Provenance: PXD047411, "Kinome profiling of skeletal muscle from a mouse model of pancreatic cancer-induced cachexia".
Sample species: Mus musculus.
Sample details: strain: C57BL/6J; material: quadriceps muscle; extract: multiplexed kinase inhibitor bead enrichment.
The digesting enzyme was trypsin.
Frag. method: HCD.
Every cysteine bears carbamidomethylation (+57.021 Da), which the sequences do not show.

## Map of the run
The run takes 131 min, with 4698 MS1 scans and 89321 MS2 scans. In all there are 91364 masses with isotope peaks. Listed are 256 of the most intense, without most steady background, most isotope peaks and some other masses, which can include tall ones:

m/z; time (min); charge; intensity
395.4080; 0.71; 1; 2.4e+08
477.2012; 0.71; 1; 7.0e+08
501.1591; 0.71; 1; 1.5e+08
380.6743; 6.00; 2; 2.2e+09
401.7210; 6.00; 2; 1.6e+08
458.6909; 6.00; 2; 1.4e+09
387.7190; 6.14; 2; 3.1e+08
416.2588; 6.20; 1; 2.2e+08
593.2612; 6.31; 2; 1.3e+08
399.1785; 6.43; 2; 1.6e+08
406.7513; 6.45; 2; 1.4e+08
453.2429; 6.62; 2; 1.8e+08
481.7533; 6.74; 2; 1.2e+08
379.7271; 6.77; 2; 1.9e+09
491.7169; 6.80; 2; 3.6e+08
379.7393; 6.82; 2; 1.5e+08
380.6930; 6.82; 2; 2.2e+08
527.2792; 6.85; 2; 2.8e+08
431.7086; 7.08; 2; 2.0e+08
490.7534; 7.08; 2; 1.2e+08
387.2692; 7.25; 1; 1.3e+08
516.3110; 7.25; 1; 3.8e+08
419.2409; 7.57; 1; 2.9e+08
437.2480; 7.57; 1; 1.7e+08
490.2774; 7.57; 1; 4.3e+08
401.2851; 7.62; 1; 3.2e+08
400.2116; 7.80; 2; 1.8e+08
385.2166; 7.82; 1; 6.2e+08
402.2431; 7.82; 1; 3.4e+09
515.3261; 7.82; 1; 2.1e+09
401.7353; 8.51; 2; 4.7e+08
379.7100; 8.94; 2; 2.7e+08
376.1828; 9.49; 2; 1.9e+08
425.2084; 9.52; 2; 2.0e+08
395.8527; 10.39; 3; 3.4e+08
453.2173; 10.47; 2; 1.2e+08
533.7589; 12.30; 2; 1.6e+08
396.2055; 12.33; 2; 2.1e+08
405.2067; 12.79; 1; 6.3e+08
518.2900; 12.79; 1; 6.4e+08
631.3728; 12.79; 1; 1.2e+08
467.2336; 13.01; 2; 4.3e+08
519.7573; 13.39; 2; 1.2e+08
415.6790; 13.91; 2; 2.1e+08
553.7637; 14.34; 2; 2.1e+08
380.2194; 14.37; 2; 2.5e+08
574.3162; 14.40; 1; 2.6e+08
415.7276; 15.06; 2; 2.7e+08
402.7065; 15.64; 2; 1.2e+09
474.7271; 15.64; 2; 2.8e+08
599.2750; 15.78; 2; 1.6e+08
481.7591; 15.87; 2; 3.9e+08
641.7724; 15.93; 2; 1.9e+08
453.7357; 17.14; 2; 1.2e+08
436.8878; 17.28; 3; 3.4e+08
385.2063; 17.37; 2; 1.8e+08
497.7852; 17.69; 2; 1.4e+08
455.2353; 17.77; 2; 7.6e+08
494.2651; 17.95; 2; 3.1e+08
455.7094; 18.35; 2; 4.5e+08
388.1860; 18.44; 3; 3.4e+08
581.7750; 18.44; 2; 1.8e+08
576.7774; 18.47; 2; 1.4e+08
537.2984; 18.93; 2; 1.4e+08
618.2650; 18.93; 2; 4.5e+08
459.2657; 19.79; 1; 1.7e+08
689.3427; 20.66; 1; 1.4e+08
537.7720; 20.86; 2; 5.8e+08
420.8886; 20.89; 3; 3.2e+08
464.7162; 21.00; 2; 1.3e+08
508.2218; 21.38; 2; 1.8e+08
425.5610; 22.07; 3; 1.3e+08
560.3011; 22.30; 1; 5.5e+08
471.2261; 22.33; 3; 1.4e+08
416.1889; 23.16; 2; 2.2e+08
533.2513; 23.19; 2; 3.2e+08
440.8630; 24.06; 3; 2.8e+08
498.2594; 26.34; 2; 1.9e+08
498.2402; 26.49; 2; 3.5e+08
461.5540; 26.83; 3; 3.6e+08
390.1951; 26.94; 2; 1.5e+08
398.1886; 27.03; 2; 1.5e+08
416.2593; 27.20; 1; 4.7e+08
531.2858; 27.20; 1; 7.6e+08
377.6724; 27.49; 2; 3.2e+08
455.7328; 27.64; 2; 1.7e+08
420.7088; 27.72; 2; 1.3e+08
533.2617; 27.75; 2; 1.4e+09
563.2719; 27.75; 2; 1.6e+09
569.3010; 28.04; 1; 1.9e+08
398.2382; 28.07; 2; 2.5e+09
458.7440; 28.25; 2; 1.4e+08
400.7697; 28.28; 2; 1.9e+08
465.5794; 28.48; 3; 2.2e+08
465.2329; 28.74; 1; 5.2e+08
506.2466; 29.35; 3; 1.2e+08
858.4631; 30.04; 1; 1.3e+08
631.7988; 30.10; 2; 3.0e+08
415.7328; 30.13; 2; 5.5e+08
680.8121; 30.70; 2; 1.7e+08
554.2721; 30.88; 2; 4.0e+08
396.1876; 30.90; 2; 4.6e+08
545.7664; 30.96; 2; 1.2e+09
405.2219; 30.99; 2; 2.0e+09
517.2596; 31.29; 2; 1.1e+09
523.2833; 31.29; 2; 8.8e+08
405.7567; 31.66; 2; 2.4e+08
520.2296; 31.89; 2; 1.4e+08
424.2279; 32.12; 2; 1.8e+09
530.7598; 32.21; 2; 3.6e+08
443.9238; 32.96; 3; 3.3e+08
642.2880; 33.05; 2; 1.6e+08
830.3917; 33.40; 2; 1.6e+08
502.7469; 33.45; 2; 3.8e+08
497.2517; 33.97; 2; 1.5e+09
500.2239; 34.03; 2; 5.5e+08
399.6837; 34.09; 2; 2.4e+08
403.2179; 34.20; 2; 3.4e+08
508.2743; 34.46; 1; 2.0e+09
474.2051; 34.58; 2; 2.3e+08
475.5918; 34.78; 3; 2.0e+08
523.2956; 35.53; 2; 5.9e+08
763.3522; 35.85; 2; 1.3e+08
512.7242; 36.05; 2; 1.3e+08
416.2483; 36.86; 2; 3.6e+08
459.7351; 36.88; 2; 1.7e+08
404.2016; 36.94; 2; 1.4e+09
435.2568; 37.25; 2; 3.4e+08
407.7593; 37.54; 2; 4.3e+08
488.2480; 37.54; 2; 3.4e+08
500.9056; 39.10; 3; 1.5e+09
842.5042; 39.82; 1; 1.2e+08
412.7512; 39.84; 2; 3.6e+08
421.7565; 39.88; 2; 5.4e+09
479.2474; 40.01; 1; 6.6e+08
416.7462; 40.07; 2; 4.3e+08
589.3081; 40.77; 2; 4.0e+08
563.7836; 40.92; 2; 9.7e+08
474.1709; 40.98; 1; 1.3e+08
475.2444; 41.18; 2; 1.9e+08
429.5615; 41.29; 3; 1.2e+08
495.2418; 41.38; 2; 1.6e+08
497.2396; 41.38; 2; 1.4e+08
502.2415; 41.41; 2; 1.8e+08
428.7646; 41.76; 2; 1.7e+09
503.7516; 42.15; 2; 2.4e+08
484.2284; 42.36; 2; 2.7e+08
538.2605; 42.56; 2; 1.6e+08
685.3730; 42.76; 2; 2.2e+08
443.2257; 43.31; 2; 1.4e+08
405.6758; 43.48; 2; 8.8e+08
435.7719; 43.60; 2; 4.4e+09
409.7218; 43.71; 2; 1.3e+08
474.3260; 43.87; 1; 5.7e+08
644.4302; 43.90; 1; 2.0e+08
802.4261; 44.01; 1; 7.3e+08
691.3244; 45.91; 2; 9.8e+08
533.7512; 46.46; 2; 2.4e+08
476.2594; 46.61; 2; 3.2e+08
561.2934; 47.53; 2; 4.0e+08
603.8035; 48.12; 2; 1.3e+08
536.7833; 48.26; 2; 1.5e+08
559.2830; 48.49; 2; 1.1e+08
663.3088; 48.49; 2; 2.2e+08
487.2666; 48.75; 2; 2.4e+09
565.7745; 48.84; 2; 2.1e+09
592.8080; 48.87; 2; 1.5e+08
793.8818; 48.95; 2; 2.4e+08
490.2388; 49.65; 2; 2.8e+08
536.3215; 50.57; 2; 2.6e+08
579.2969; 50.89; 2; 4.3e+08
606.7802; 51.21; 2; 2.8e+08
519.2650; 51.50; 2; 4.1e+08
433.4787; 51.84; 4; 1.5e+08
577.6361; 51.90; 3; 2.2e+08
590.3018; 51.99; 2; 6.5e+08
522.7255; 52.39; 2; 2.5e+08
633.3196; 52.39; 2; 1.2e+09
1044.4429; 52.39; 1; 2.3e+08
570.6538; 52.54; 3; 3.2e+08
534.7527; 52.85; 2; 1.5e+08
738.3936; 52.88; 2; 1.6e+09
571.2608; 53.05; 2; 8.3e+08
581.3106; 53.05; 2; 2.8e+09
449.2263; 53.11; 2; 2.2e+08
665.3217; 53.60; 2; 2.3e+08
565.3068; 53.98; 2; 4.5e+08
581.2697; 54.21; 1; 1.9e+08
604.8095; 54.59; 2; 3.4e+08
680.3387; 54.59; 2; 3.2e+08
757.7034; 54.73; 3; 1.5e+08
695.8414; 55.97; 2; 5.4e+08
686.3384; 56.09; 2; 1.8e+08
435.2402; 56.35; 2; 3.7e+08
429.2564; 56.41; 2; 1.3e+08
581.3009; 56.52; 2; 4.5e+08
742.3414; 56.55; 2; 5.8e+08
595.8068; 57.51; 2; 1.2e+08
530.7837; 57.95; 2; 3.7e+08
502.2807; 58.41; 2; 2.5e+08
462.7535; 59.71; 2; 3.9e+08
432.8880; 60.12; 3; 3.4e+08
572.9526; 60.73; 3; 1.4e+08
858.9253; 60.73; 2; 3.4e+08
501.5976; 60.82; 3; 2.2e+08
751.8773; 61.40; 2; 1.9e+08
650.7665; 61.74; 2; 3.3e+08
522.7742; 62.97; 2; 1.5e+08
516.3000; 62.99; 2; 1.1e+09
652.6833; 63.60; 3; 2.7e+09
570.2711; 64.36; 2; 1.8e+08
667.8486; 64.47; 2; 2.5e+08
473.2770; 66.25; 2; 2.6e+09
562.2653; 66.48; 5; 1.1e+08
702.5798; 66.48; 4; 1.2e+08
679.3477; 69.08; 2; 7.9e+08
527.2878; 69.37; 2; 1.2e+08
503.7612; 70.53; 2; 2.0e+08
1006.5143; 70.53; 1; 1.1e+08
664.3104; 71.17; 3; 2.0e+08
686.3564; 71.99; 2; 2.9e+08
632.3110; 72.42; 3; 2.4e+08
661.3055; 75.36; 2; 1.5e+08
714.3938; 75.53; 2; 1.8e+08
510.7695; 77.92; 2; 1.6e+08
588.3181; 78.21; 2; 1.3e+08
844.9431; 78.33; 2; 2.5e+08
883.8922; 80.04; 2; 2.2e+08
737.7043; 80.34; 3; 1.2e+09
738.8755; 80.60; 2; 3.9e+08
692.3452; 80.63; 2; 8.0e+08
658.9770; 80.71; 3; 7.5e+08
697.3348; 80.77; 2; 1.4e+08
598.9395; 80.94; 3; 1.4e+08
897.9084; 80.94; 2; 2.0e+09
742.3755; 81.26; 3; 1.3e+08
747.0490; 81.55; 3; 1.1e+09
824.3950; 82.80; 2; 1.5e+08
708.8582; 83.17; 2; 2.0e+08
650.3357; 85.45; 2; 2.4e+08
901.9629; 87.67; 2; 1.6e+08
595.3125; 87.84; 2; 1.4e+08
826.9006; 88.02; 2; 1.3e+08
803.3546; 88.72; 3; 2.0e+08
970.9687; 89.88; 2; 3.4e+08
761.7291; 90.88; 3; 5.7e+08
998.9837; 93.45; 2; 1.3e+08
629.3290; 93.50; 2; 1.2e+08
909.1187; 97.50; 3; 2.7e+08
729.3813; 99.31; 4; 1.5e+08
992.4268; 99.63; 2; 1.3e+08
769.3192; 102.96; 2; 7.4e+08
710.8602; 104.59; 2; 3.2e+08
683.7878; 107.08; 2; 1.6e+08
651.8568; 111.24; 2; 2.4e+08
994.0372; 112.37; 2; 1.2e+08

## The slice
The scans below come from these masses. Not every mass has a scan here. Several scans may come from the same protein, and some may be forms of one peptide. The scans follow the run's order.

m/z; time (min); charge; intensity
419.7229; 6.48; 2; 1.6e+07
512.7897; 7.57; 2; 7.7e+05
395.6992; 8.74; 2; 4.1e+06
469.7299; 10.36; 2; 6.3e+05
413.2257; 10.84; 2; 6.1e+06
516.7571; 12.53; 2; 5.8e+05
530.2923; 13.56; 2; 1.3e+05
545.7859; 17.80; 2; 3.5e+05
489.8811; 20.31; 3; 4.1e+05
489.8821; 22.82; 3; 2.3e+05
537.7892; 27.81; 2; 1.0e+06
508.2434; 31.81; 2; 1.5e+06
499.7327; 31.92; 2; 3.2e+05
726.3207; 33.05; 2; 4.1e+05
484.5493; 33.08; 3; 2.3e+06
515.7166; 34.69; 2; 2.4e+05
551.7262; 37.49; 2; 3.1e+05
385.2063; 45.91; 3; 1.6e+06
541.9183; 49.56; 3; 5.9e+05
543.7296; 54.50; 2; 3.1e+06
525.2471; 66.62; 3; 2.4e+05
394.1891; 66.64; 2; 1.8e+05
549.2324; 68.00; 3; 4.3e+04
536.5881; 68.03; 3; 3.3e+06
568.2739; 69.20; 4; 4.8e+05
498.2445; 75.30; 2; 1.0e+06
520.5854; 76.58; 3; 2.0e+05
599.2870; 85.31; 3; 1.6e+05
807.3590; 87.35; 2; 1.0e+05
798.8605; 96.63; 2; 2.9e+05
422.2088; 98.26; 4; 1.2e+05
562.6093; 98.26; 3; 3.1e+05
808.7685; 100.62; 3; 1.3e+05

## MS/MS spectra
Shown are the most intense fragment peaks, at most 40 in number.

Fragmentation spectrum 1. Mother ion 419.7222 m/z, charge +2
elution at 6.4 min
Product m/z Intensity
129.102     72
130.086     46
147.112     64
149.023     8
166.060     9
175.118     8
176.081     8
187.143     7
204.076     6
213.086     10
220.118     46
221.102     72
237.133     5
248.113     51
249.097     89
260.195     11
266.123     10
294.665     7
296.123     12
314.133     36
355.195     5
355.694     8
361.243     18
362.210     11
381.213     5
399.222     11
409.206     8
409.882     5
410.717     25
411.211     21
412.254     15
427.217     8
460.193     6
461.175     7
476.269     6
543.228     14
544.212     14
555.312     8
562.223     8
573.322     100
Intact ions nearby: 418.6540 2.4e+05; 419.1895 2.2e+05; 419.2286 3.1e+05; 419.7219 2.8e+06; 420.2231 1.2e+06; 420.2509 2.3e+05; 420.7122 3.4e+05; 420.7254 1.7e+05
Best match: QHPDTLK (50%); alternatively QHPDTIK (50%)
Annotation under the best match: y(5) (573.322); b(2)-NH3 (249.097); y(1)-H2O (129.102); y(1) (147.112); b(2)-H2O (248.113); y(1)-NH3 (130.086); internal PDT (314.133); parent-H2O²⁺ (410.717); parent-NH3²⁺ (411.211); y(3) (361.243); internal PDT-H2O (296.123); y(2) (260.195); b(2) (266.123); internal PD (213.086); y(6)²⁺ (355.694); internal PDTL (427.217); b(5)-NH3 (562.223); y(5)-H2O (555.312); b(4)-NH3 (461.175); y(4) (476.269); b(4)-H2O (460.193)

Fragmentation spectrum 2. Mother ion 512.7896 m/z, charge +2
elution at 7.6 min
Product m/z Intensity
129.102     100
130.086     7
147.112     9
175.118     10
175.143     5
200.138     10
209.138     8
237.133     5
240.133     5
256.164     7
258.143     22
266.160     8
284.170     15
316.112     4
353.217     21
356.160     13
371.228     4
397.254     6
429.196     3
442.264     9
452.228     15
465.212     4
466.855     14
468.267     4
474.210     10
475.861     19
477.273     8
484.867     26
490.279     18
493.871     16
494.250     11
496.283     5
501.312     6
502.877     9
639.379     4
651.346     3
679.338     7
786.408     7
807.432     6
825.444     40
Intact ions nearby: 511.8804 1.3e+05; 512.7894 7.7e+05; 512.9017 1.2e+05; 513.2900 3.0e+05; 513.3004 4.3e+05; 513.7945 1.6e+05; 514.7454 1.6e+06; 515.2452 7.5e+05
Best match: AKGEEILHK (99%)
Annotation: y(1)-H2O (129.102); y(7) (825.444); y(2) (284.170); b(2) (200.138); y(1) (147.112); y(8)²⁺ (477.273); y(2)-H2O (266.160); y(1)-NH3 (130.086); y(3) (397.254); y(7)-H2O (807.432); b(3)-NH3 (240.133); internal GEE (316.112); y(5) (639.379); y(8)-H2O²⁺ (468.267); internal GEEI (429.196)

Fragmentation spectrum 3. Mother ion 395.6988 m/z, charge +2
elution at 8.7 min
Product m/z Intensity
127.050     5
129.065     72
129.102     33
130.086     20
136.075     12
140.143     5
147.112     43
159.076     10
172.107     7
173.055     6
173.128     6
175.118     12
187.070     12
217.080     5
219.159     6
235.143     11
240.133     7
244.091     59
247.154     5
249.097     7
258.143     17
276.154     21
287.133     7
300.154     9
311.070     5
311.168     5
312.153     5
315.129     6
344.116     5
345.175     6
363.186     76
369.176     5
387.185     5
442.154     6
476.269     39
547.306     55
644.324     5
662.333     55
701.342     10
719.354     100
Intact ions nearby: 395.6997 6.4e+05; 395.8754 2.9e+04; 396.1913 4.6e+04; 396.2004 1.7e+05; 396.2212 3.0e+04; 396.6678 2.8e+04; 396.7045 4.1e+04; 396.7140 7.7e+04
Best match: AGDALSEK (99%)
Annotation: y(7) (719.354); y(3) (363.186); b(2) (129.065); b(3) (244.091); y(6) (662.333); y(5) (547.306); y(1) (147.112); y(4) (476.269); y(1)-H2O (129.102); y(2) (276.154); y(1)-NH3 (130.086); y(2)-H2O (258.143); internal DA (187.070); internal DA-CO (159.076); y(7)-H2O (701.342); internal DAL (300.154); a(4) (287.133); y(3)-H2O (345.175); internal GD (173.055); b(4) (315.129); internal SE (217.080); parent-NH3²⁺ (387.185); y(6)-H2O (644.324)

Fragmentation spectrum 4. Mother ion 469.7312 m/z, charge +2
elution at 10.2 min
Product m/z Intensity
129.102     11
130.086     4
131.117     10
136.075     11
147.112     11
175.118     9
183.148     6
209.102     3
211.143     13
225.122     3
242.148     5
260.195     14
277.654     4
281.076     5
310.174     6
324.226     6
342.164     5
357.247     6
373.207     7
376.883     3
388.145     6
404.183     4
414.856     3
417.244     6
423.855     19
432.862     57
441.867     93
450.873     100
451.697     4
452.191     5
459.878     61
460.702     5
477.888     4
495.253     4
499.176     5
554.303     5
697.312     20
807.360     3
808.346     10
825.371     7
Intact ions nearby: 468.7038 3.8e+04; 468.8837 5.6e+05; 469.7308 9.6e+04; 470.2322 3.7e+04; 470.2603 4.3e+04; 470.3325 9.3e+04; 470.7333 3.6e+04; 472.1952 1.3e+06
Best match: IQSDNAYK (99%)
Annotation: y(6) (697.312); y(1)-H2O (129.102); immonium Y (136.075); y(1) (147.112); y(7)-NH3 (808.346); y(7) (825.371); y(2) (310.174); b(2) (242.148); y(4) (495.253); y(7)-H2O²⁺ (404.183); y(1)-NH3 (130.086); y(7)-H2O (807.360); b(2)-NH3 (225.122)

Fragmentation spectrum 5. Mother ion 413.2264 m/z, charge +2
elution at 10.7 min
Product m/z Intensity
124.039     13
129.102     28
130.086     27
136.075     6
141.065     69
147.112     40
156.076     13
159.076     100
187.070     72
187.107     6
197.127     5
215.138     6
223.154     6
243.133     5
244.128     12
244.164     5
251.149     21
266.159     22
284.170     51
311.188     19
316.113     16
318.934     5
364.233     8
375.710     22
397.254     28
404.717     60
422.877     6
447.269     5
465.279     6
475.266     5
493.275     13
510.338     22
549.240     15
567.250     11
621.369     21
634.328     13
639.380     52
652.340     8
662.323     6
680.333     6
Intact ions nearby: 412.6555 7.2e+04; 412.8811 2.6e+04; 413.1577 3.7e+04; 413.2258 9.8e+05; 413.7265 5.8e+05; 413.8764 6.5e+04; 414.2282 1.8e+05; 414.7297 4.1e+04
Relative to scan 2, the neutral mass is about 199.13 Da lighter. Recurring here: scan 2's y(1), y(2), y(3) and y(5).
Best match: GEEILHK (99%)
Annotation: a(2) (159.076); b(2) (187.070); y(5) (639.380); y(2) (284.170); y(1) (147.112); y(1)-H2O (129.102); y(3) (397.254); y(1)-NH3 (130.086); y(4) (510.338); y(2)-H2O (266.159); y(6)-H2O²⁺ (375.710); y(5)-H2O (621.369); internal LH (251.149); y(5)-H2O²⁺ (311.188); b(3) (316.113); internal EILH (493.275); internal ILH (364.233); internal LH-CO (223.154); internal EI-CO (215.138); internal EI (243.133)

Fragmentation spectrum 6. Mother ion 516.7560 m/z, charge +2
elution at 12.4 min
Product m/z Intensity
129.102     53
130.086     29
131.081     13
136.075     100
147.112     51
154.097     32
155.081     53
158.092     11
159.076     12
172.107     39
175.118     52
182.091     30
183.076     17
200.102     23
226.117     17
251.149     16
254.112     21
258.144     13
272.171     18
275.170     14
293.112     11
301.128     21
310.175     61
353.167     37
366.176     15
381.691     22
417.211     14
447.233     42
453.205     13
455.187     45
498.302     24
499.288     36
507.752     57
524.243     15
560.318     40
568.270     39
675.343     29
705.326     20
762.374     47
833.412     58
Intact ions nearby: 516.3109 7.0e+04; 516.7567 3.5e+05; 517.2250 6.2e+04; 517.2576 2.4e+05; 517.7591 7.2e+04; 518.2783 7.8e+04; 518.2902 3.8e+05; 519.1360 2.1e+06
Best match: QAASDIHYK (99%)
Annotation: immonium Y (136.075); y(2) (310.175); y(7) (833.412); parent-H2O²⁺ (507.752); y(1)-H2O (129.102); y(1) (147.112); y(6) (762.374); b(5)-H2O (455.187); y(3) (447.233); y(4) (560.318); b(6)-H2O (568.270); a(2) (172.107); b(7)-H2O²⁺ (353.167); b(2)-H2O (182.091); y(1)-NH3 (130.086); y(5) (675.343); b(2) (200.102); y(6)²⁺ (381.691); internal HY (301.128); b(3)-NH3 (254.112); b(7)-H2O (705.326); b(2)-NH3 (183.076); internal IH (251.149); internal DIH (366.176); y(7)²⁺ (417.211); internal SDIH (453.205); internal AS-CO (131.081); internal AS (159.076)

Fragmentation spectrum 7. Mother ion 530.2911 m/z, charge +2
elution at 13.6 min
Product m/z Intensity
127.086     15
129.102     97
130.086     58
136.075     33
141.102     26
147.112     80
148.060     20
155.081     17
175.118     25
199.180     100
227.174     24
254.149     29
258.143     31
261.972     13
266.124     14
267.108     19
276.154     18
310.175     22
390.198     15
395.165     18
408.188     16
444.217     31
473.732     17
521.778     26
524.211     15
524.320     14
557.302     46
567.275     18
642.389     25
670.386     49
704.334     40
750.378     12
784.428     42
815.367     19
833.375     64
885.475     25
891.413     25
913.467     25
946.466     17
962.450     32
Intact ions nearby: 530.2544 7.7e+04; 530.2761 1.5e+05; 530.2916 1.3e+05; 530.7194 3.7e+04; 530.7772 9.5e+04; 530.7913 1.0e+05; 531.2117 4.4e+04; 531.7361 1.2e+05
Best match: RASEILNEK (98%)
Annotation: y(1)-H2O (129.102); y(1) (147.112); y(1)-NH3 (130.086); b(6) (670.386); b(5) (557.302); b(7) (784.428); y(2)-H2O (258.143); b(4) (444.217); parent-NH3²⁺ (521.778); a(6) (642.389); b(8) (913.467); a(8) (885.475); y(2) (276.154); y(3) (390.198)
Probably co-isolated: LIEHQEYK, charge 2, m/z 530.28; its peaks: b(2) (227.174); y(2) (310.175); y(4) (567.275); y(5) (704.334); b(6) (750.378); y(6) (833.375); y(7) (946.466)

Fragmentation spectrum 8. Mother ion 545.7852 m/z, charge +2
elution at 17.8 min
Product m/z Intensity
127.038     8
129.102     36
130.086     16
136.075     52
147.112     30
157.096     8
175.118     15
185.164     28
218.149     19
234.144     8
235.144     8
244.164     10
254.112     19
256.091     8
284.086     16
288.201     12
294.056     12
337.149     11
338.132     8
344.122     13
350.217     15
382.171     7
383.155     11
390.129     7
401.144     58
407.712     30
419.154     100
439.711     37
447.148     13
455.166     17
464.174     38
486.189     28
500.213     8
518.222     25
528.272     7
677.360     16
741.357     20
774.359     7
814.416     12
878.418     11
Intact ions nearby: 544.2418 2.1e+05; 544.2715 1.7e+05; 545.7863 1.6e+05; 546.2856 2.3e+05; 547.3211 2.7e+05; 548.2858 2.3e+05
Best match: LVHYM(ox)NVAK (99%)
Annotation: immonium Y (136.075); y(7)²⁺ (439.711); y(1)-H2O (129.102); y(7)-CH4SO²⁺ (407.712); y(1) (147.112); a(2) (185.164); y(6) (741.357); y(2) (218.149); y(6)-CH4SO (677.360); y(1)-NH3 (130.086); b(3) (350.217); y(7)-CH4SO (814.416); y(7) (878.418); b(6) (774.359)

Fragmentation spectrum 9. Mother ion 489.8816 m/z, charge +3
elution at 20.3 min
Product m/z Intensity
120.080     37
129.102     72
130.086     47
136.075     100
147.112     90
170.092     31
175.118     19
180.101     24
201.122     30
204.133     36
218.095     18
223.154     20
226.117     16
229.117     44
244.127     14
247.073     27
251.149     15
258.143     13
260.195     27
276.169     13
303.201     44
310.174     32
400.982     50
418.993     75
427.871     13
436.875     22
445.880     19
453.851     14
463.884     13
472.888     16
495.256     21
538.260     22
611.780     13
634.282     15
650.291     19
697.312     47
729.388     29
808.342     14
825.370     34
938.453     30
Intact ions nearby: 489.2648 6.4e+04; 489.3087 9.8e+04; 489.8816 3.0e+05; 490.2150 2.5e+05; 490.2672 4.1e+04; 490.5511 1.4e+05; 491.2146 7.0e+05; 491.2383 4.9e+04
Against scan 4, this peptide measures about 529.18 Da heavier. Recurring here: that scan's y(1), y(2), y(4), y(6) and y(7).
Best match: NMM(ox)HIQSDNAYK (90%); alternatively NM(ox)MHIQSDNAYK (5%)
Annotation under the best match: immonium Y (136.075); y(1) (147.112); y(1)-H2O (129.102); y(6) (697.312); y(1)-NH3 (130.086); y(7) (825.370); y(2) (310.174); y(8) (938.453); y(9)²⁺ (538.260); y(4) (495.256); a(2) (218.095); y(7)-NH3 (808.342); y(10)²⁺ (611.780)

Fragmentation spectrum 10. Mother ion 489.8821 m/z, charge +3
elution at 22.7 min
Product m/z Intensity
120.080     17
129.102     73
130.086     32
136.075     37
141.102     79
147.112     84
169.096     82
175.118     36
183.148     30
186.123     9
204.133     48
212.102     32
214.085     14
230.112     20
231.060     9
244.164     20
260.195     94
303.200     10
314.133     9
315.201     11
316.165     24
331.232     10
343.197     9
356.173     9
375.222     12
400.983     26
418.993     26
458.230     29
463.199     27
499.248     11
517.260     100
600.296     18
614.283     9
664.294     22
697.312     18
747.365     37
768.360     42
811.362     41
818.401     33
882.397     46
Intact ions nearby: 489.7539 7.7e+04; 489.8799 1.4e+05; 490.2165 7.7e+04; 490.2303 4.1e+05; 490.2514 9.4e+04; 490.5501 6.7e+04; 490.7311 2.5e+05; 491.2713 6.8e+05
Best match: NMM(ox)HIQSDNAYK (45%); alternatively NM(ox)MHIQSDNAYK (15%)
Annotation under the best match: y(1) (147.112); y(1)-H2O (129.102); immonium Y (136.075); y(1)-NH3 (130.086); y(6) (697.312)

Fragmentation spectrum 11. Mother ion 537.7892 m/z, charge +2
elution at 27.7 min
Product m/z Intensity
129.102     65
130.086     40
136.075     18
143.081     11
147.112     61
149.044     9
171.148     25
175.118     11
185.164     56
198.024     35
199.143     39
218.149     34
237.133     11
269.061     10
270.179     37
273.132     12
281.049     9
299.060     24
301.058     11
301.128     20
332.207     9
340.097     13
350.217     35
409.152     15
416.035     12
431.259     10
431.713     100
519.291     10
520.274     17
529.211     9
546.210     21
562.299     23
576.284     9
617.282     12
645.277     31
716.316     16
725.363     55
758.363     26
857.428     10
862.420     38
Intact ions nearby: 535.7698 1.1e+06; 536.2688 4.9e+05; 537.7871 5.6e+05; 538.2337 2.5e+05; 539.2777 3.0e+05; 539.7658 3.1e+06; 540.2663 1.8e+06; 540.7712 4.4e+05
Compared with scan 8, this peptide measures about 15.99 Da lighter. Recurring here: that scan's b(3), y(1) and y(2). Shifted by that mass, divided by the ion's charge: that scan's b(6) to 758.363, y(6) to 725.363, y(7) to 862.420, y(7)²⁺ to 431.713.
Best match: LVHYMNVAK (99%)
Annotation: y(7)²⁺ (431.713); y(1)-H2O (129.102); y(1) (147.112); a(2) (185.164); y(6) (725.363); y(1)-NH3 (130.086); y(7) (862.420); b(3) (350.217); y(2) (218.149); b(6) (758.363); y(5) (562.299); internal HYMN (546.210); internal HY (301.128); immonium Y (136.075); internal YMN (409.152); internal HY-CO (273.132); internal VH (237.133); b(7) (857.428); y(4) (431.259); b(3)-H2O (332.207)

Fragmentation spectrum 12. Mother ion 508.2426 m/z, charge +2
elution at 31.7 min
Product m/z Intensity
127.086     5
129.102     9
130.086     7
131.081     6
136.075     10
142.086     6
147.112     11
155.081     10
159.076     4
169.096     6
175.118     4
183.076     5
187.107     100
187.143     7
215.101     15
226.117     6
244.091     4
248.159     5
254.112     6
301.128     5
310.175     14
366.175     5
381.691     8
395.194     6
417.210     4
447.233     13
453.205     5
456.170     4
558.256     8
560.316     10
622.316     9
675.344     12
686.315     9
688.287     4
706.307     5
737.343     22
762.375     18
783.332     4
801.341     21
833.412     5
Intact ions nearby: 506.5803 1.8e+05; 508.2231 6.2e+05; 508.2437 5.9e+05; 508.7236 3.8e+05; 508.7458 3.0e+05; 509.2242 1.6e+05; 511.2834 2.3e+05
Against scan 6, the neutral mass is about 17.03 Da lighter. The peaks in common include scan 6's y(2), y(3), y(4), y(5), y(6), y(6)²⁺, y(7) and y(7)²⁺. Shifted by that mass: scan 6's b(2) to 183.076.
Best match: (pyro)-QAASDIHYK (99%)
Annotation: y(6) (762.375); y(2) (310.175); y(3) (447.233); y(5) (675.344); y(1) (147.112); y(4) (560.316); a(2) (155.081); immonium Y (136.075); y(1)-H2O (129.102); y(6)²⁺ (381.691); y(1)-NH3 (130.086); b(3) (254.112); a(3) (226.117); b(7) (706.307); b(2) (183.076); internal DIH (366.175); y(7) (833.412); internal SDIH (453.205); b(5) (456.170); y(7)²⁺ (417.210)
Probably co-isolated: DVDGAYM(ox)TK, charge 2, m/z 508.22; its peaks: b(2) (215.101); y(2) (248.159); y(3) (395.194); y(4) (558.256); y(6) (686.315); y(7) (801.341)

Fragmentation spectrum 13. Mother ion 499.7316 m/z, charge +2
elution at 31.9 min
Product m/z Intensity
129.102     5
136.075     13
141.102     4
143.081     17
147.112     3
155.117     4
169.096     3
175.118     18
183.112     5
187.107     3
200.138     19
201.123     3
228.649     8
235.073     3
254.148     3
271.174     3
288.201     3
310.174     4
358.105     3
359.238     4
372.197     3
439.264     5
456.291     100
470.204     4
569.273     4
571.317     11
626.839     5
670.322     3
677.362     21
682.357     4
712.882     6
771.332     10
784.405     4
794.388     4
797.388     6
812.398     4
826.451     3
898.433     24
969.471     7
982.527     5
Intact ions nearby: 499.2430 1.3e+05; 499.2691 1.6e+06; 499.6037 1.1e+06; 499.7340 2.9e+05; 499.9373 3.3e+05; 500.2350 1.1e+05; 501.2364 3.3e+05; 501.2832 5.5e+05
Best match: NISDVCYK (90%)
Annotation: a(2) (200.138); immonium Y (136.075); y(6) (771.332); y(1)-H2O (129.102); y(3) (470.204); y(4) (569.273); y(2) (310.174); y(1) (147.112)

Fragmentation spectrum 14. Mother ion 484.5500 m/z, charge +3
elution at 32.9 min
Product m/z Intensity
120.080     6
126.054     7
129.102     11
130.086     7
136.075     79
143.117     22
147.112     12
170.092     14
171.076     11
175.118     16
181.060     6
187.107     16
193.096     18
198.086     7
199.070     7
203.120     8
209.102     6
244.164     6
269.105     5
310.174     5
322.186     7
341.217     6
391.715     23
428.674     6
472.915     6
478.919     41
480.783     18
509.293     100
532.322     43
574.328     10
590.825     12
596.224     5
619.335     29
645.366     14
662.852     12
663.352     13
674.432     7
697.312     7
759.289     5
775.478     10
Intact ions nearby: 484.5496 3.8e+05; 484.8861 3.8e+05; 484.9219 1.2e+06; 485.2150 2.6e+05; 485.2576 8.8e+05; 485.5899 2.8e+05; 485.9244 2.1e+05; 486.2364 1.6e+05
Against scan 9, the neutral mass is about 15.99 Da lighter. Shared peaks include scan 9's y(1), y(2) and y(6).
Best match: NMMHIQSDNAYK (90%)
Annotation: immonium Y (136.075); y(1) (147.112); y(1)-H2O (129.102); y(1)-NH3 (130.086); y(6) (697.312); y(2) (310.174)

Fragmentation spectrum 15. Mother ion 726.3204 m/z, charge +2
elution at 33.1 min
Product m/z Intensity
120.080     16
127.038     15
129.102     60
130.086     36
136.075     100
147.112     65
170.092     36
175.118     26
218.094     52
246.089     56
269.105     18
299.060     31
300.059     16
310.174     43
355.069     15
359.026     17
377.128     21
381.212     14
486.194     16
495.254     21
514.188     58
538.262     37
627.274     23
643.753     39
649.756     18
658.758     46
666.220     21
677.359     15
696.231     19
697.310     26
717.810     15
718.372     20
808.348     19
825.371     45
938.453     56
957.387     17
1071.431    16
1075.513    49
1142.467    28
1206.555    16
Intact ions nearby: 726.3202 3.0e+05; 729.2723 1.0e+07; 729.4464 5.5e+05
Same neutral mass as scan 14, at another charge and at about the same time. Recurring here: that scan's y(1), y(2) and y(6).
Best match: NMMHIQSDNAYK (99%)
Annotation: immonium Y (136.075); y(1) (147.112); y(1)-H2O (129.102); b(4) (514.188); b(2) (246.089); y(8) (938.453); a(2) (218.094); y(9) (1075.513); y(7) (825.371); y(2) (310.174); y(9)²⁺ (538.262); y(1)-NH3 (130.086); b(10) (1142.467); y(6) (697.310); b(5) (627.274); y(4) (495.254); b(3) (377.128); y(7)-NH3 (808.348); internal MH (269.105); b(8) (957.387); y(10) (1206.555); b(9) (1071.431); a(4) (486.194); parent-NH3²⁺ (717.810); y(3) (381.212)

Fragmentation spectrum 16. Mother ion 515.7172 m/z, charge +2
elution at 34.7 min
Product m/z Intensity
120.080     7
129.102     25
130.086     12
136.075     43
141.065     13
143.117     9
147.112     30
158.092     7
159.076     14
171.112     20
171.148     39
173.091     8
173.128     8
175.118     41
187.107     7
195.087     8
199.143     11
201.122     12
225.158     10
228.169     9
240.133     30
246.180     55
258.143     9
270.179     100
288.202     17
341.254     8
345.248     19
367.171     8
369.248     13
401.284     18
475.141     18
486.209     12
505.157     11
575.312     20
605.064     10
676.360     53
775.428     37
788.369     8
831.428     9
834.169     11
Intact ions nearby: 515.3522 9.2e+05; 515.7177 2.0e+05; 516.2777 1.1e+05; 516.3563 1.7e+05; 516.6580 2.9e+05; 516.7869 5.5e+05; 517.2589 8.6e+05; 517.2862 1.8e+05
Best match: ADYNSWM(ox)K (60%)
Annotation: immonium Y (136.075); y(1) (147.112); y(1)-H2O (129.102); a(2) (159.076); y(1)-NH3 (130.086)

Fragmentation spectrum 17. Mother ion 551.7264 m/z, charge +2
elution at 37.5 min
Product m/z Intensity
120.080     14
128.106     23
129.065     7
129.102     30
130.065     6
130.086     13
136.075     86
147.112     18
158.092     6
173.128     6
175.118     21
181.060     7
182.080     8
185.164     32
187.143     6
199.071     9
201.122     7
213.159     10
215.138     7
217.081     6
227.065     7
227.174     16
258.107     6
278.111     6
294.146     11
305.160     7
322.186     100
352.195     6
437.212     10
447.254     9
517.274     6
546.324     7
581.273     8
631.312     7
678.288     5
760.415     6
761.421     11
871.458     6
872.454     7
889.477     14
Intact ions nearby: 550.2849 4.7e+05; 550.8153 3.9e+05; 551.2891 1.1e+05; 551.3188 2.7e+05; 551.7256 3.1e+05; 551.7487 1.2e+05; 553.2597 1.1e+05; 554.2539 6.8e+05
Best match: EDYNTWM(ox)K (90%)
Annotation: immonium Y (136.075); y(1)-H2O (129.102); y(1) (147.112); y(1)-NH3 (130.086); y(2) (294.146); y(4) (581.273); b(2)-H2O (227.065); a(2) (217.081); y(4)-CH4SO (517.274); y(5)-NH3 (678.288)

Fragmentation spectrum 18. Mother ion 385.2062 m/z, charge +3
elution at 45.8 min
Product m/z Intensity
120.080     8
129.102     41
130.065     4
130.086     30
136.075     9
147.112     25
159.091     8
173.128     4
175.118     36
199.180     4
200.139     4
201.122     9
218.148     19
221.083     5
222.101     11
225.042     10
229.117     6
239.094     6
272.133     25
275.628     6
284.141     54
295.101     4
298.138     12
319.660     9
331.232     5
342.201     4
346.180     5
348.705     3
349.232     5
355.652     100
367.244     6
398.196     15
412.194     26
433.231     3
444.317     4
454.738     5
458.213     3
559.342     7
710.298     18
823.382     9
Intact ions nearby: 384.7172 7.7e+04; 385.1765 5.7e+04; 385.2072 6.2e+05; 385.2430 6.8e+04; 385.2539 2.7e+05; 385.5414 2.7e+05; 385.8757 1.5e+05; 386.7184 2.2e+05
Best match: RDWHDLIAK (99%)
Annotation: b(5)²⁺ (355.652); y(1)-H2O (129.102); y(1)-NH3 (130.086); b(6)²⁺ (412.194); b(2) (272.133); y(1) (147.112); y(2) (218.148); b(5) (710.298); b(4)²⁺ (298.138); y(2)-NH3 (201.122); b(6) (823.382); immonium W (159.091); y(5) (559.342); internal DL (229.117); y(3) (331.232); y(2)-H2O (200.139); y(4) (444.317); internal DLI (342.201); y(6)²⁺ (348.705); b(3) (458.213); y(7)-NH3²⁺ (433.231)

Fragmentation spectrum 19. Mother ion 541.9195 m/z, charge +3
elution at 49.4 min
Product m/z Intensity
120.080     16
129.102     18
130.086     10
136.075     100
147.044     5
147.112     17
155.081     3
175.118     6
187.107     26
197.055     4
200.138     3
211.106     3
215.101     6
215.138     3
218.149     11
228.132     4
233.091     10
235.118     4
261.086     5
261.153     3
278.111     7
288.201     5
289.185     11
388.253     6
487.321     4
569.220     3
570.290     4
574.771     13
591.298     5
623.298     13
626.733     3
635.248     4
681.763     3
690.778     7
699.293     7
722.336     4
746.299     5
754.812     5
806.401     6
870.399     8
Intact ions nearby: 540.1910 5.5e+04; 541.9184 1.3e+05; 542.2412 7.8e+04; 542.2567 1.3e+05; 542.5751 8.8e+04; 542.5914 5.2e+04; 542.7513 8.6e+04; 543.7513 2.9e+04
Best match: YNTPHDM(ox)FDVVAAK (99%)
Annotation: immonium Y (136.075); internal DV-CO (187.107); y(1)-H2O (129.102); y(1) (147.112); immonium F (120.080); y(11)²⁺ (623.298); y(10)²⁺ (574.771); y(2) (218.149); y(3) (289.185); y(1)-NH3 (130.086); b(2) (278.111); y(4) (388.253); internal DV (215.101); y(11)-CH4SO²⁺ (591.298); b(2)-NH3 (261.086); y(5) (487.321); internal PH (235.118); y(2)-H2O (200.138); b(9)²⁺ (569.220)

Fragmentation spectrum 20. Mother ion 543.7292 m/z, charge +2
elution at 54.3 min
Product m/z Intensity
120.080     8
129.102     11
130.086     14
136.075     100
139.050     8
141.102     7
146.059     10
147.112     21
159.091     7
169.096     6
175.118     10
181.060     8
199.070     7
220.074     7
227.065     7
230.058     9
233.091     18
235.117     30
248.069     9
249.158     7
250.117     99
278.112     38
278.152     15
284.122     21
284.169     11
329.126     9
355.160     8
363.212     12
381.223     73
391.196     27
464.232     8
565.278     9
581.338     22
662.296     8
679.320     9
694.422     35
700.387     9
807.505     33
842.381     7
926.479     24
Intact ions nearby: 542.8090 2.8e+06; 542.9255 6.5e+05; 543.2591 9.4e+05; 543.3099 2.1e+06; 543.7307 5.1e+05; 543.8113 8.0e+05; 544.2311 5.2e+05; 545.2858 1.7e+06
Relative to scan 17, this peptide measures about 15.99 Da lighter. The peaks in common include that scan's y(1). Shifted by that mass: that scan's y(2) to 278.152, y(4) to 565.278.
Best match: EDYNTWMK (99%)
Annotation: immonium Y (136.075); y(1) (147.112); y(2) (278.152); y(1)-NH3 (130.086); y(1)-H2O (129.102); y(4) (565.278); y(5) (679.320); y(5)-NH3 (662.296); y(3) (464.232); immonium W (159.091); y(6) (842.381); b(2)-H2O (227.065)
Probably co-isolated: NYLLSLPHK, charge 2, m/z 542.81; its peaks: b(2) (278.112); y(2) (284.169); y(3) (381.223); b(3) (391.196); y(5) (581.338); y(6) (694.422); y(7) (807.505)

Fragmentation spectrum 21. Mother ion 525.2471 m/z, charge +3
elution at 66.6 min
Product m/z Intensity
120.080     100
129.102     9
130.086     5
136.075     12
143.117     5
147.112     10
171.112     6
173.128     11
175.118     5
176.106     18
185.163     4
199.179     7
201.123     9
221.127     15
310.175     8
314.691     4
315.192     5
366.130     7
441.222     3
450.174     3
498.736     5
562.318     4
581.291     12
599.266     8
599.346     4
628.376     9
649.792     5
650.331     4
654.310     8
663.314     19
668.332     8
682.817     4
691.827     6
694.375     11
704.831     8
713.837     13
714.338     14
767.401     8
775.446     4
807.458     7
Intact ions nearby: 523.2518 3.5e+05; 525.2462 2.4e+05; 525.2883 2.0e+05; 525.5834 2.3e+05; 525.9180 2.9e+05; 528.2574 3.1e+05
Best match: FTSIEDAPITVQSK with a calcium ion in place of two protons (+37.947 Da); the site is not settled (40%)
Annotation: immonium F (120.080); y(12)²⁺ (663.314); a(2) (221.127); y(13)²⁺ isotope (714.338); y(13)²⁺ (713.837); internal SI-CO (173.128); y(1) (147.112); internal SI (201.123); y(1)-H2O (129.102); y(12)-H2O²⁺ (654.310); y(13)-H2O²⁺ (704.831); y(1)-NH3 (130.086); y(9)²⁺ (498.736); y(5) (562.318)

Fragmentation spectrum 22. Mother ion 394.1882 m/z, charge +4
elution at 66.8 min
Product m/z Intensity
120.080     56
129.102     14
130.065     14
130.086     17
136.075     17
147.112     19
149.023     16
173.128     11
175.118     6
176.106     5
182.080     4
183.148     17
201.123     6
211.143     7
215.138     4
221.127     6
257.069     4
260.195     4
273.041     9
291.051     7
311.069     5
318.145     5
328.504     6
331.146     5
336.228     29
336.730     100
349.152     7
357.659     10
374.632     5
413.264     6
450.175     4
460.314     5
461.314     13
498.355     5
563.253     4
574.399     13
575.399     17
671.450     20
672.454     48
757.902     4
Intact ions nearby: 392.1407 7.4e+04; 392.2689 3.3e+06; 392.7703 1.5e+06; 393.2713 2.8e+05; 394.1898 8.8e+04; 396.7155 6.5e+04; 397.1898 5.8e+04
Best match: none found

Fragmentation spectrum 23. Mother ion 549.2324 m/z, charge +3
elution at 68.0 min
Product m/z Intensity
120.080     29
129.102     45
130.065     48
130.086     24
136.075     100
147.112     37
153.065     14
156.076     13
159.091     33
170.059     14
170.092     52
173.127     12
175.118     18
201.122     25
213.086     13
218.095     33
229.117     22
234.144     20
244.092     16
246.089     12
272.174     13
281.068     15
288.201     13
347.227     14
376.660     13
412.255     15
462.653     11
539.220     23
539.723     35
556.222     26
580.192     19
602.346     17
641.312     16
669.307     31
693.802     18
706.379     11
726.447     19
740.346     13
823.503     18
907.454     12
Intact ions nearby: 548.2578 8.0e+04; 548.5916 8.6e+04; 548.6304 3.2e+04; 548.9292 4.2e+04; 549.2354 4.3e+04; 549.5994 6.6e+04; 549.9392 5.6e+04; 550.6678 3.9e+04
Best match: YNTPHDMFDVVAAK plus a calcium ion in place of two protons (+37.947 Da), site not determined (40%)
Annotation: immonium Y (136.075); y(1)-H2O (129.102); y(1) (147.112); immonium F (120.080); y(2)-NH3 (201.122); y(1)-NH3 (130.086); b(9)²⁺ (580.192); y(6) (602.346)

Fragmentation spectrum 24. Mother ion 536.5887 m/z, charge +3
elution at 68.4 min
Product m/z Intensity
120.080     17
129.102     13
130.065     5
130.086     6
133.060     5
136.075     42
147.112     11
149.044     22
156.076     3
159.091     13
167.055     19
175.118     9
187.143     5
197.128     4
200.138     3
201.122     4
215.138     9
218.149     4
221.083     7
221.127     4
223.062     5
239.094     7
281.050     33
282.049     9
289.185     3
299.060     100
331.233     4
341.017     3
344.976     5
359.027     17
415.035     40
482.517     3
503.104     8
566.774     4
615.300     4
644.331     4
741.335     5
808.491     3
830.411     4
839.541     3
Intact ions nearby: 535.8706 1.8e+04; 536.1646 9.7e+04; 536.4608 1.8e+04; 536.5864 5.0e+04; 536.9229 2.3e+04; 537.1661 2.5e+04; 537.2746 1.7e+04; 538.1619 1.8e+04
Against scan 19, this peptide measures about 15.99 Da lighter. The peaks in common include that scan's y(1), y(2) and y(3). Shifted by that mass, divided by the ion's charge: that scan's y(10)²⁺ to 566.774, y(11)²⁺ to 615.300.
Best match: YNTPHDMFDVVAAK (90%)
Annotation: immonium Y (136.075); immonium F (120.080); y(1)-H2O (129.102); y(1) (147.112); y(1)-NH3 (130.086); y(2)-NH3 (201.122); y(10)²⁺ (566.774); y(2) (218.149); y(11)²⁺ (615.300); y(3) (289.185); y(2)-H2O (200.138)

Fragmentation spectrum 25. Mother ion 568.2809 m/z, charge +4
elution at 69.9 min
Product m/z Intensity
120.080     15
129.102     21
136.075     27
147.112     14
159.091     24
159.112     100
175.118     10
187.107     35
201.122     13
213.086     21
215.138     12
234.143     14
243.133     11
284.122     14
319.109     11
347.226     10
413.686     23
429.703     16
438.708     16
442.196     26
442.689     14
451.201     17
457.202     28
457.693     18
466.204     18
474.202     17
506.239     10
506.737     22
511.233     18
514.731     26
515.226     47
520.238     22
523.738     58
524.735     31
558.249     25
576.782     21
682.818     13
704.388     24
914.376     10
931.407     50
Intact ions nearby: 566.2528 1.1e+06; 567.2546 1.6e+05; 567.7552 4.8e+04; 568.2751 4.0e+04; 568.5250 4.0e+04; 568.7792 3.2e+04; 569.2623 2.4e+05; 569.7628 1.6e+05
Best match: HSLHHYTYLPDAMDLELSK (90%)
Annotation: immonium Y (136.075); y(6) (704.388); b(8)²⁺ (520.238); y(1)-H2O (129.102); b(9)²⁺ (576.782); b(8)-H2O²⁺ (511.233); b(7)²⁺ (438.708); b(7)-H2O²⁺ (429.703); y(1) (147.112); internal PDA (284.122); y(2) (234.143); b(11)²⁺ (682.818); y(3) (347.226)

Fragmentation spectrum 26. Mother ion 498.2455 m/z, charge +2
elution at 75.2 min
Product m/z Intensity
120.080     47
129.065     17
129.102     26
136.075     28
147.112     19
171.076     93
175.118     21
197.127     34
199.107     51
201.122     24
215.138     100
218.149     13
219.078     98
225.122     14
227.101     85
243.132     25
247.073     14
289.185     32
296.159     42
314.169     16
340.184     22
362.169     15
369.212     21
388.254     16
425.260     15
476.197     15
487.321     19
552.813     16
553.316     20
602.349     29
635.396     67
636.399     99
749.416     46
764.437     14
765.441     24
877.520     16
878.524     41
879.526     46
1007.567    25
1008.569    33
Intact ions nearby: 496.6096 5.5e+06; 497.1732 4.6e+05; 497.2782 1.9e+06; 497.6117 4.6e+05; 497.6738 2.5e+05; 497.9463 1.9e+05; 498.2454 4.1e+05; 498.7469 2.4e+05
Compared with scan 24, this peptide measures about 612.27 Da lighter. Shared peaks include scan 24's y(1), y(2) and y(3).
Best match: DMFDVVAAK (99%)
Annotation: a(2) (219.078); immonium F (120.080); y(7) (749.416); y(3) (289.185); y(6) (602.349); y(1)-H2O (129.102); y(2)-NH3 (201.122); y(1) (147.112); y(5) (487.321); y(4) (388.254); internal DVV (314.169); internal FDV (362.169); b(2) (247.073); y(2) (218.149)

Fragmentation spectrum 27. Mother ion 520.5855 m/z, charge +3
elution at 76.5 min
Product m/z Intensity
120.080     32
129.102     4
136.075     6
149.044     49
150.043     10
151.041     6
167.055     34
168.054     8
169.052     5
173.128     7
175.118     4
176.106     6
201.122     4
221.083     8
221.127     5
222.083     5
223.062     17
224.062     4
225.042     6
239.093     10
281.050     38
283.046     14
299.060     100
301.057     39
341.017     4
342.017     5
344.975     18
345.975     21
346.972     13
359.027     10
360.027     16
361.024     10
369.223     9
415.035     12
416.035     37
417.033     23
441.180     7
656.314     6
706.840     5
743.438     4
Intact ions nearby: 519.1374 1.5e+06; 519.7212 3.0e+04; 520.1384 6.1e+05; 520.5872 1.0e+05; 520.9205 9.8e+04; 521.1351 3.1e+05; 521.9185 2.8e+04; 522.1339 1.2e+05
Best match: FTSIVDSPVMVQAK plus a calcium ion in place of two protons (+37.947 Da), site not determined (40%)
Annotation: immonium F (120.080); y(12)²⁺ (656.314); y(13)²⁺ (706.840); a(2) (221.127); y(2)-NH3 (201.122); y(1)-H2O (129.102)

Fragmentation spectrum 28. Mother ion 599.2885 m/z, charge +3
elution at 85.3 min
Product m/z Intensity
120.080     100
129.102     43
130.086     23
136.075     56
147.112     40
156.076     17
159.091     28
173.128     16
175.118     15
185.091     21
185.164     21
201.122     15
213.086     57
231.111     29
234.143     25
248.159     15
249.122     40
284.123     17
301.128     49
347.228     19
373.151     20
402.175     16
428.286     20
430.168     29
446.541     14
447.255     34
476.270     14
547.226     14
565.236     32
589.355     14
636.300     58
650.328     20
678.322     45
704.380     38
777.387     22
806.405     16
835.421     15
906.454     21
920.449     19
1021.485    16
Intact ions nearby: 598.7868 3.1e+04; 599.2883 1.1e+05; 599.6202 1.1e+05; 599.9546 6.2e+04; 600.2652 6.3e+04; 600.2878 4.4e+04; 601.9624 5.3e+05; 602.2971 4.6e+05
Compared with scan 25, this peptide measures about 474.25 Da lighter. Recurring here: that scan's y(1), y(2), y(3) and y(6).
Best match: HYTYLPDAMDLELSK (99%)
Annotation: immonium Y (136.075); b(2) (301.128); b(5) (678.322); y(1)-H2O (129.102); y(1) (147.112); y(6) (704.380); b(4) (565.236); y(2) (234.143); y(1)-NH3 (130.086); y(8) (906.454); a(5) (650.328); y(3) (347.228); internal PDA (284.123); b(3) (402.175); y(9) (1021.485); y(7) (835.421); y(5) (589.355); y(4) (476.270); b(4)-H2O (547.226)

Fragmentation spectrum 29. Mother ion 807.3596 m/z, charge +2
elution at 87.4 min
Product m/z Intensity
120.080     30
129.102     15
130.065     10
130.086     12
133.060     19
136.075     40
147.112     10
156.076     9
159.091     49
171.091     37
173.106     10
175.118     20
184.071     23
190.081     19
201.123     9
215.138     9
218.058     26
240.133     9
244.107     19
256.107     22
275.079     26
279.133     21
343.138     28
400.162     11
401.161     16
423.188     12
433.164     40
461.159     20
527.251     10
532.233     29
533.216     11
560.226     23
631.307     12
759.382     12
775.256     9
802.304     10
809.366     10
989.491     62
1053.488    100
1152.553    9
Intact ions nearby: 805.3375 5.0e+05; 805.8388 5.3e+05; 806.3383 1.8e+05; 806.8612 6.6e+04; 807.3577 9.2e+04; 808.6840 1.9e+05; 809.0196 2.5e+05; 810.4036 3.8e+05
Best match: GCGWVPFGSLEM(ox)EK isolated at M+1 (99%)
Annotation: y(9) (1053.488); y(9)-CH4SO (989.491); immonium W (159.091); a(4) (433.164); immonium F (120.080); a(5) (532.233); b(2) (218.058); b(3) (275.079); b(5) (560.226); b(4) (461.159); y(1)-H2O (129.102); y(1)-NH3 (130.086); y(3) (423.188); internal PFGSLE (631.307); y(1) (147.112); y(7) (809.366); y(9)²⁺ (527.251); y(10) (1152.553)

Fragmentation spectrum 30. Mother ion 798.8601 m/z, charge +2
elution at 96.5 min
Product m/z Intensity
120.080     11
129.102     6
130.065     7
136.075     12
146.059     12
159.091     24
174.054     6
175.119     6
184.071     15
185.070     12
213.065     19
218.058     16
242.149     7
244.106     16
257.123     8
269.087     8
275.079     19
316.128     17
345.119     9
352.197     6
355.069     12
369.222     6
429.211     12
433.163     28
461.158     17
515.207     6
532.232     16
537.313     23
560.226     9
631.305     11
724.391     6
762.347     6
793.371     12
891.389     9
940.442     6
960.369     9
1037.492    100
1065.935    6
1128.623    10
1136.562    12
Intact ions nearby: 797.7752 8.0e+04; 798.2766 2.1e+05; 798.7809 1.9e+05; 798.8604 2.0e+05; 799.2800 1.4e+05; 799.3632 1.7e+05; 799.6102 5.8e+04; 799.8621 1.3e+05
Best match: GCGWVPFGSLEMEK (90%)
Annotation: y(9) (1037.492); a(4) (433.163); immonium W (159.091); b(3) (275.079); b(4) (461.158); b(2) (218.058); a(5) (532.232); internal GW (244.106); y(7) (793.371); y(10) (1136.562); y(5)-H2O (631.305); immonium F (120.080); b(5) (560.226); y(8) (940.442); y(1)-H2O (129.102)

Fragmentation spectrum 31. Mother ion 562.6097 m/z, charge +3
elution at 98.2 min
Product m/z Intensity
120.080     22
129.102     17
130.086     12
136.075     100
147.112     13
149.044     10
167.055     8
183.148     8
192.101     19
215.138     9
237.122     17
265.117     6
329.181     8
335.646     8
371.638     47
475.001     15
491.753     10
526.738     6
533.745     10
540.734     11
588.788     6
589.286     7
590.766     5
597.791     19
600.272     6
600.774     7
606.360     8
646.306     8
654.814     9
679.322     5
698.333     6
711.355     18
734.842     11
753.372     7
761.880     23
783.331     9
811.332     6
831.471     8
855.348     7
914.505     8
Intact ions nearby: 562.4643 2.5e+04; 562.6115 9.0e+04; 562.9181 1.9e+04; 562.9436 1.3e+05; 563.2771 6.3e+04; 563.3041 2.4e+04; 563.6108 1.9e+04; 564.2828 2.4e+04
Best match: YTLNPDLPQFLQAK, carrying a calcium ion in place of two protons (+37.947 Da) at an undetermined site (90%)
Annotation: immonium Y (136.075); y(13)²⁺ (761.880); immonium F (120.080); y(10)²⁺ (597.791); y(12)²⁺ (711.355); y(1)-H2O (129.102); a(2) (237.122); y(1) (147.112); y(1)-NH3 (130.086); internal TL (215.138); y(11)²⁺ (654.814); y(11)-NH3²⁺ (646.306); y(7) (831.471); y(5) (606.360); y(3)-NH3 (329.181); b(7) (855.348); y(10)-NH3²⁺ (589.286); y(13)-NH3²⁺ (753.372); y(10)-H2O²⁺ (588.788); b(2) (265.117)

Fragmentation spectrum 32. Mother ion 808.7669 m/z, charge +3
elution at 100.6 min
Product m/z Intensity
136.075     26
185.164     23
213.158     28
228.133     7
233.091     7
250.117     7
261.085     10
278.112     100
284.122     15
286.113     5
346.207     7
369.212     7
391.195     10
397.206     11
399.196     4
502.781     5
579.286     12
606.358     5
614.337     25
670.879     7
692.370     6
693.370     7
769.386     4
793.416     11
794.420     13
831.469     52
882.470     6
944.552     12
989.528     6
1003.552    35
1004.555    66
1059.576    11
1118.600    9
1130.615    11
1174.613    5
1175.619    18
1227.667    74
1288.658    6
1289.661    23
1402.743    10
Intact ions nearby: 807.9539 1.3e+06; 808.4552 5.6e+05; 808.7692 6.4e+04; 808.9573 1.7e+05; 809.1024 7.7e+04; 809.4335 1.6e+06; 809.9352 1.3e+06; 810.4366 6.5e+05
Best match: GEEILHKYNLPADLPQFIQAK (90%)
Annotation: y(11) (1227.667); y(7) (831.469); immonium Y (136.075); y(11)²⁺ (614.337); y(20)-NH3²⁺ (1175.619); internal PAD (284.122); y(8) (944.552); y(10) (1130.615); y(9) (1059.576); internal LPAD (397.206); internal YNL (391.195); y(12)²⁺ (670.879); y(3) (346.207); y(5) (606.358)

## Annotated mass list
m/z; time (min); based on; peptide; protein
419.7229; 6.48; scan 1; QHPDTLK (I or L uncertain); Neb
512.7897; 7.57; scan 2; AKGEEILHK; Neb
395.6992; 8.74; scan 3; AGDALSEK; Neb
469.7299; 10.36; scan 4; IQSDNAYK; Neb
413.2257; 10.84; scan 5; GEEILHK; Neb
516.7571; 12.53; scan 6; QAASDIHYK; Neb
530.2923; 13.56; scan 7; RASEILNEK; Neb
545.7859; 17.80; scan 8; LVHYM(ox)NVAK; Neb
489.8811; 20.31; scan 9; NMM(ox)HIQSDNAYK (site uncertain); Neb
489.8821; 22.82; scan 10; NMM(ox)HIQSDNAYK (only a guess); Neb, if the peptide is right
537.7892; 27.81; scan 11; LVHYMNVAK; Neb
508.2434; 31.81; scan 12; (pyro)-QAASDIHYK; Neb
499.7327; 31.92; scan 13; NISDVCYK; Neb
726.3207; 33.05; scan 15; NMMHIQSDNAYK; Neb
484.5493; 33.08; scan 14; NMMHIQSDNAYK; Neb
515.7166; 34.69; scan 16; ADYNSWM(ox)K (uncertain); Neb, if the peptide is right
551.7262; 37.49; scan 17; EDYNTWM(ox)K; Neb
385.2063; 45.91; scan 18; RDWHDLIAK; Neb
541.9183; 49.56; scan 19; YNTPHDM(ox)FDVVAAK; Neb
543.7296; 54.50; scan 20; EDYNTWMK; Neb
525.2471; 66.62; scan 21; FTSIEDAPITVQSK plus a calcium ion in place of two protons (+37.947 Da), site not determined (only a guess); Neb, if the peptide is right
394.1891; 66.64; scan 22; unassigned; -
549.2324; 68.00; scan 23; YNTPHDMFDVVAAK plus a calcium ion in place of two protons (+37.947 Da), site not determined (only a guess); Neb, if the peptide is right
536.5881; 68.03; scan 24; YNTPHDMFDVVAAK; Neb
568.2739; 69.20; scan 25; HSLHHYTYLPDAMDLELSK; Neb
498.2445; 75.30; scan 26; DMFDVVAAK; Neb
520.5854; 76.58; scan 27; FTSIVDSPVMVQAK with a calcium ion in place of two protons (+37.947 Da) (unlocalised) (only a guess); Neb, if the peptide is right
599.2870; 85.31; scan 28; HYTYLPDAMDLELSK; Neb
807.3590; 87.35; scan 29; GCGWVPFGSLEM(ox)EK isolated at M+1; Neb
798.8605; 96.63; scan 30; GCGWVPFGSLEMEK; Neb
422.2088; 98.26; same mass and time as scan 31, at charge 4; YTLNPDLPQFLQAK plus a calcium ion in place of two protons (+37.947 Da), site not determined; Neb
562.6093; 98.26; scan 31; YTLNPDLPQFLQAK with a calcium ion in place of two protons (+37.947 Da); the site is not settled; Neb
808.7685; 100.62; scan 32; GEEILHKYNLPADLPQFIQAK; Neb

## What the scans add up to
- Scans 1, 2, 3, 4, 5, 6, 7, 8, 9, 11, 12, 13, 14, 15, 17, 18, 19, 20, 24, 25, 26, 28, 29, 30, 31 and 32: 19 peptides of Nebulin (Neb, A0A571BF46). These scans cover residues 953-966, 969-977, 981-987, 1014-1036, 1076-1084, 1106-1114, 1132-1145, 1158-1196, 1214-1221, 1267-1280 and 1285-1301 of its 7488 residues. Scans 10, 16, 21, 23 and 27 may belong here too.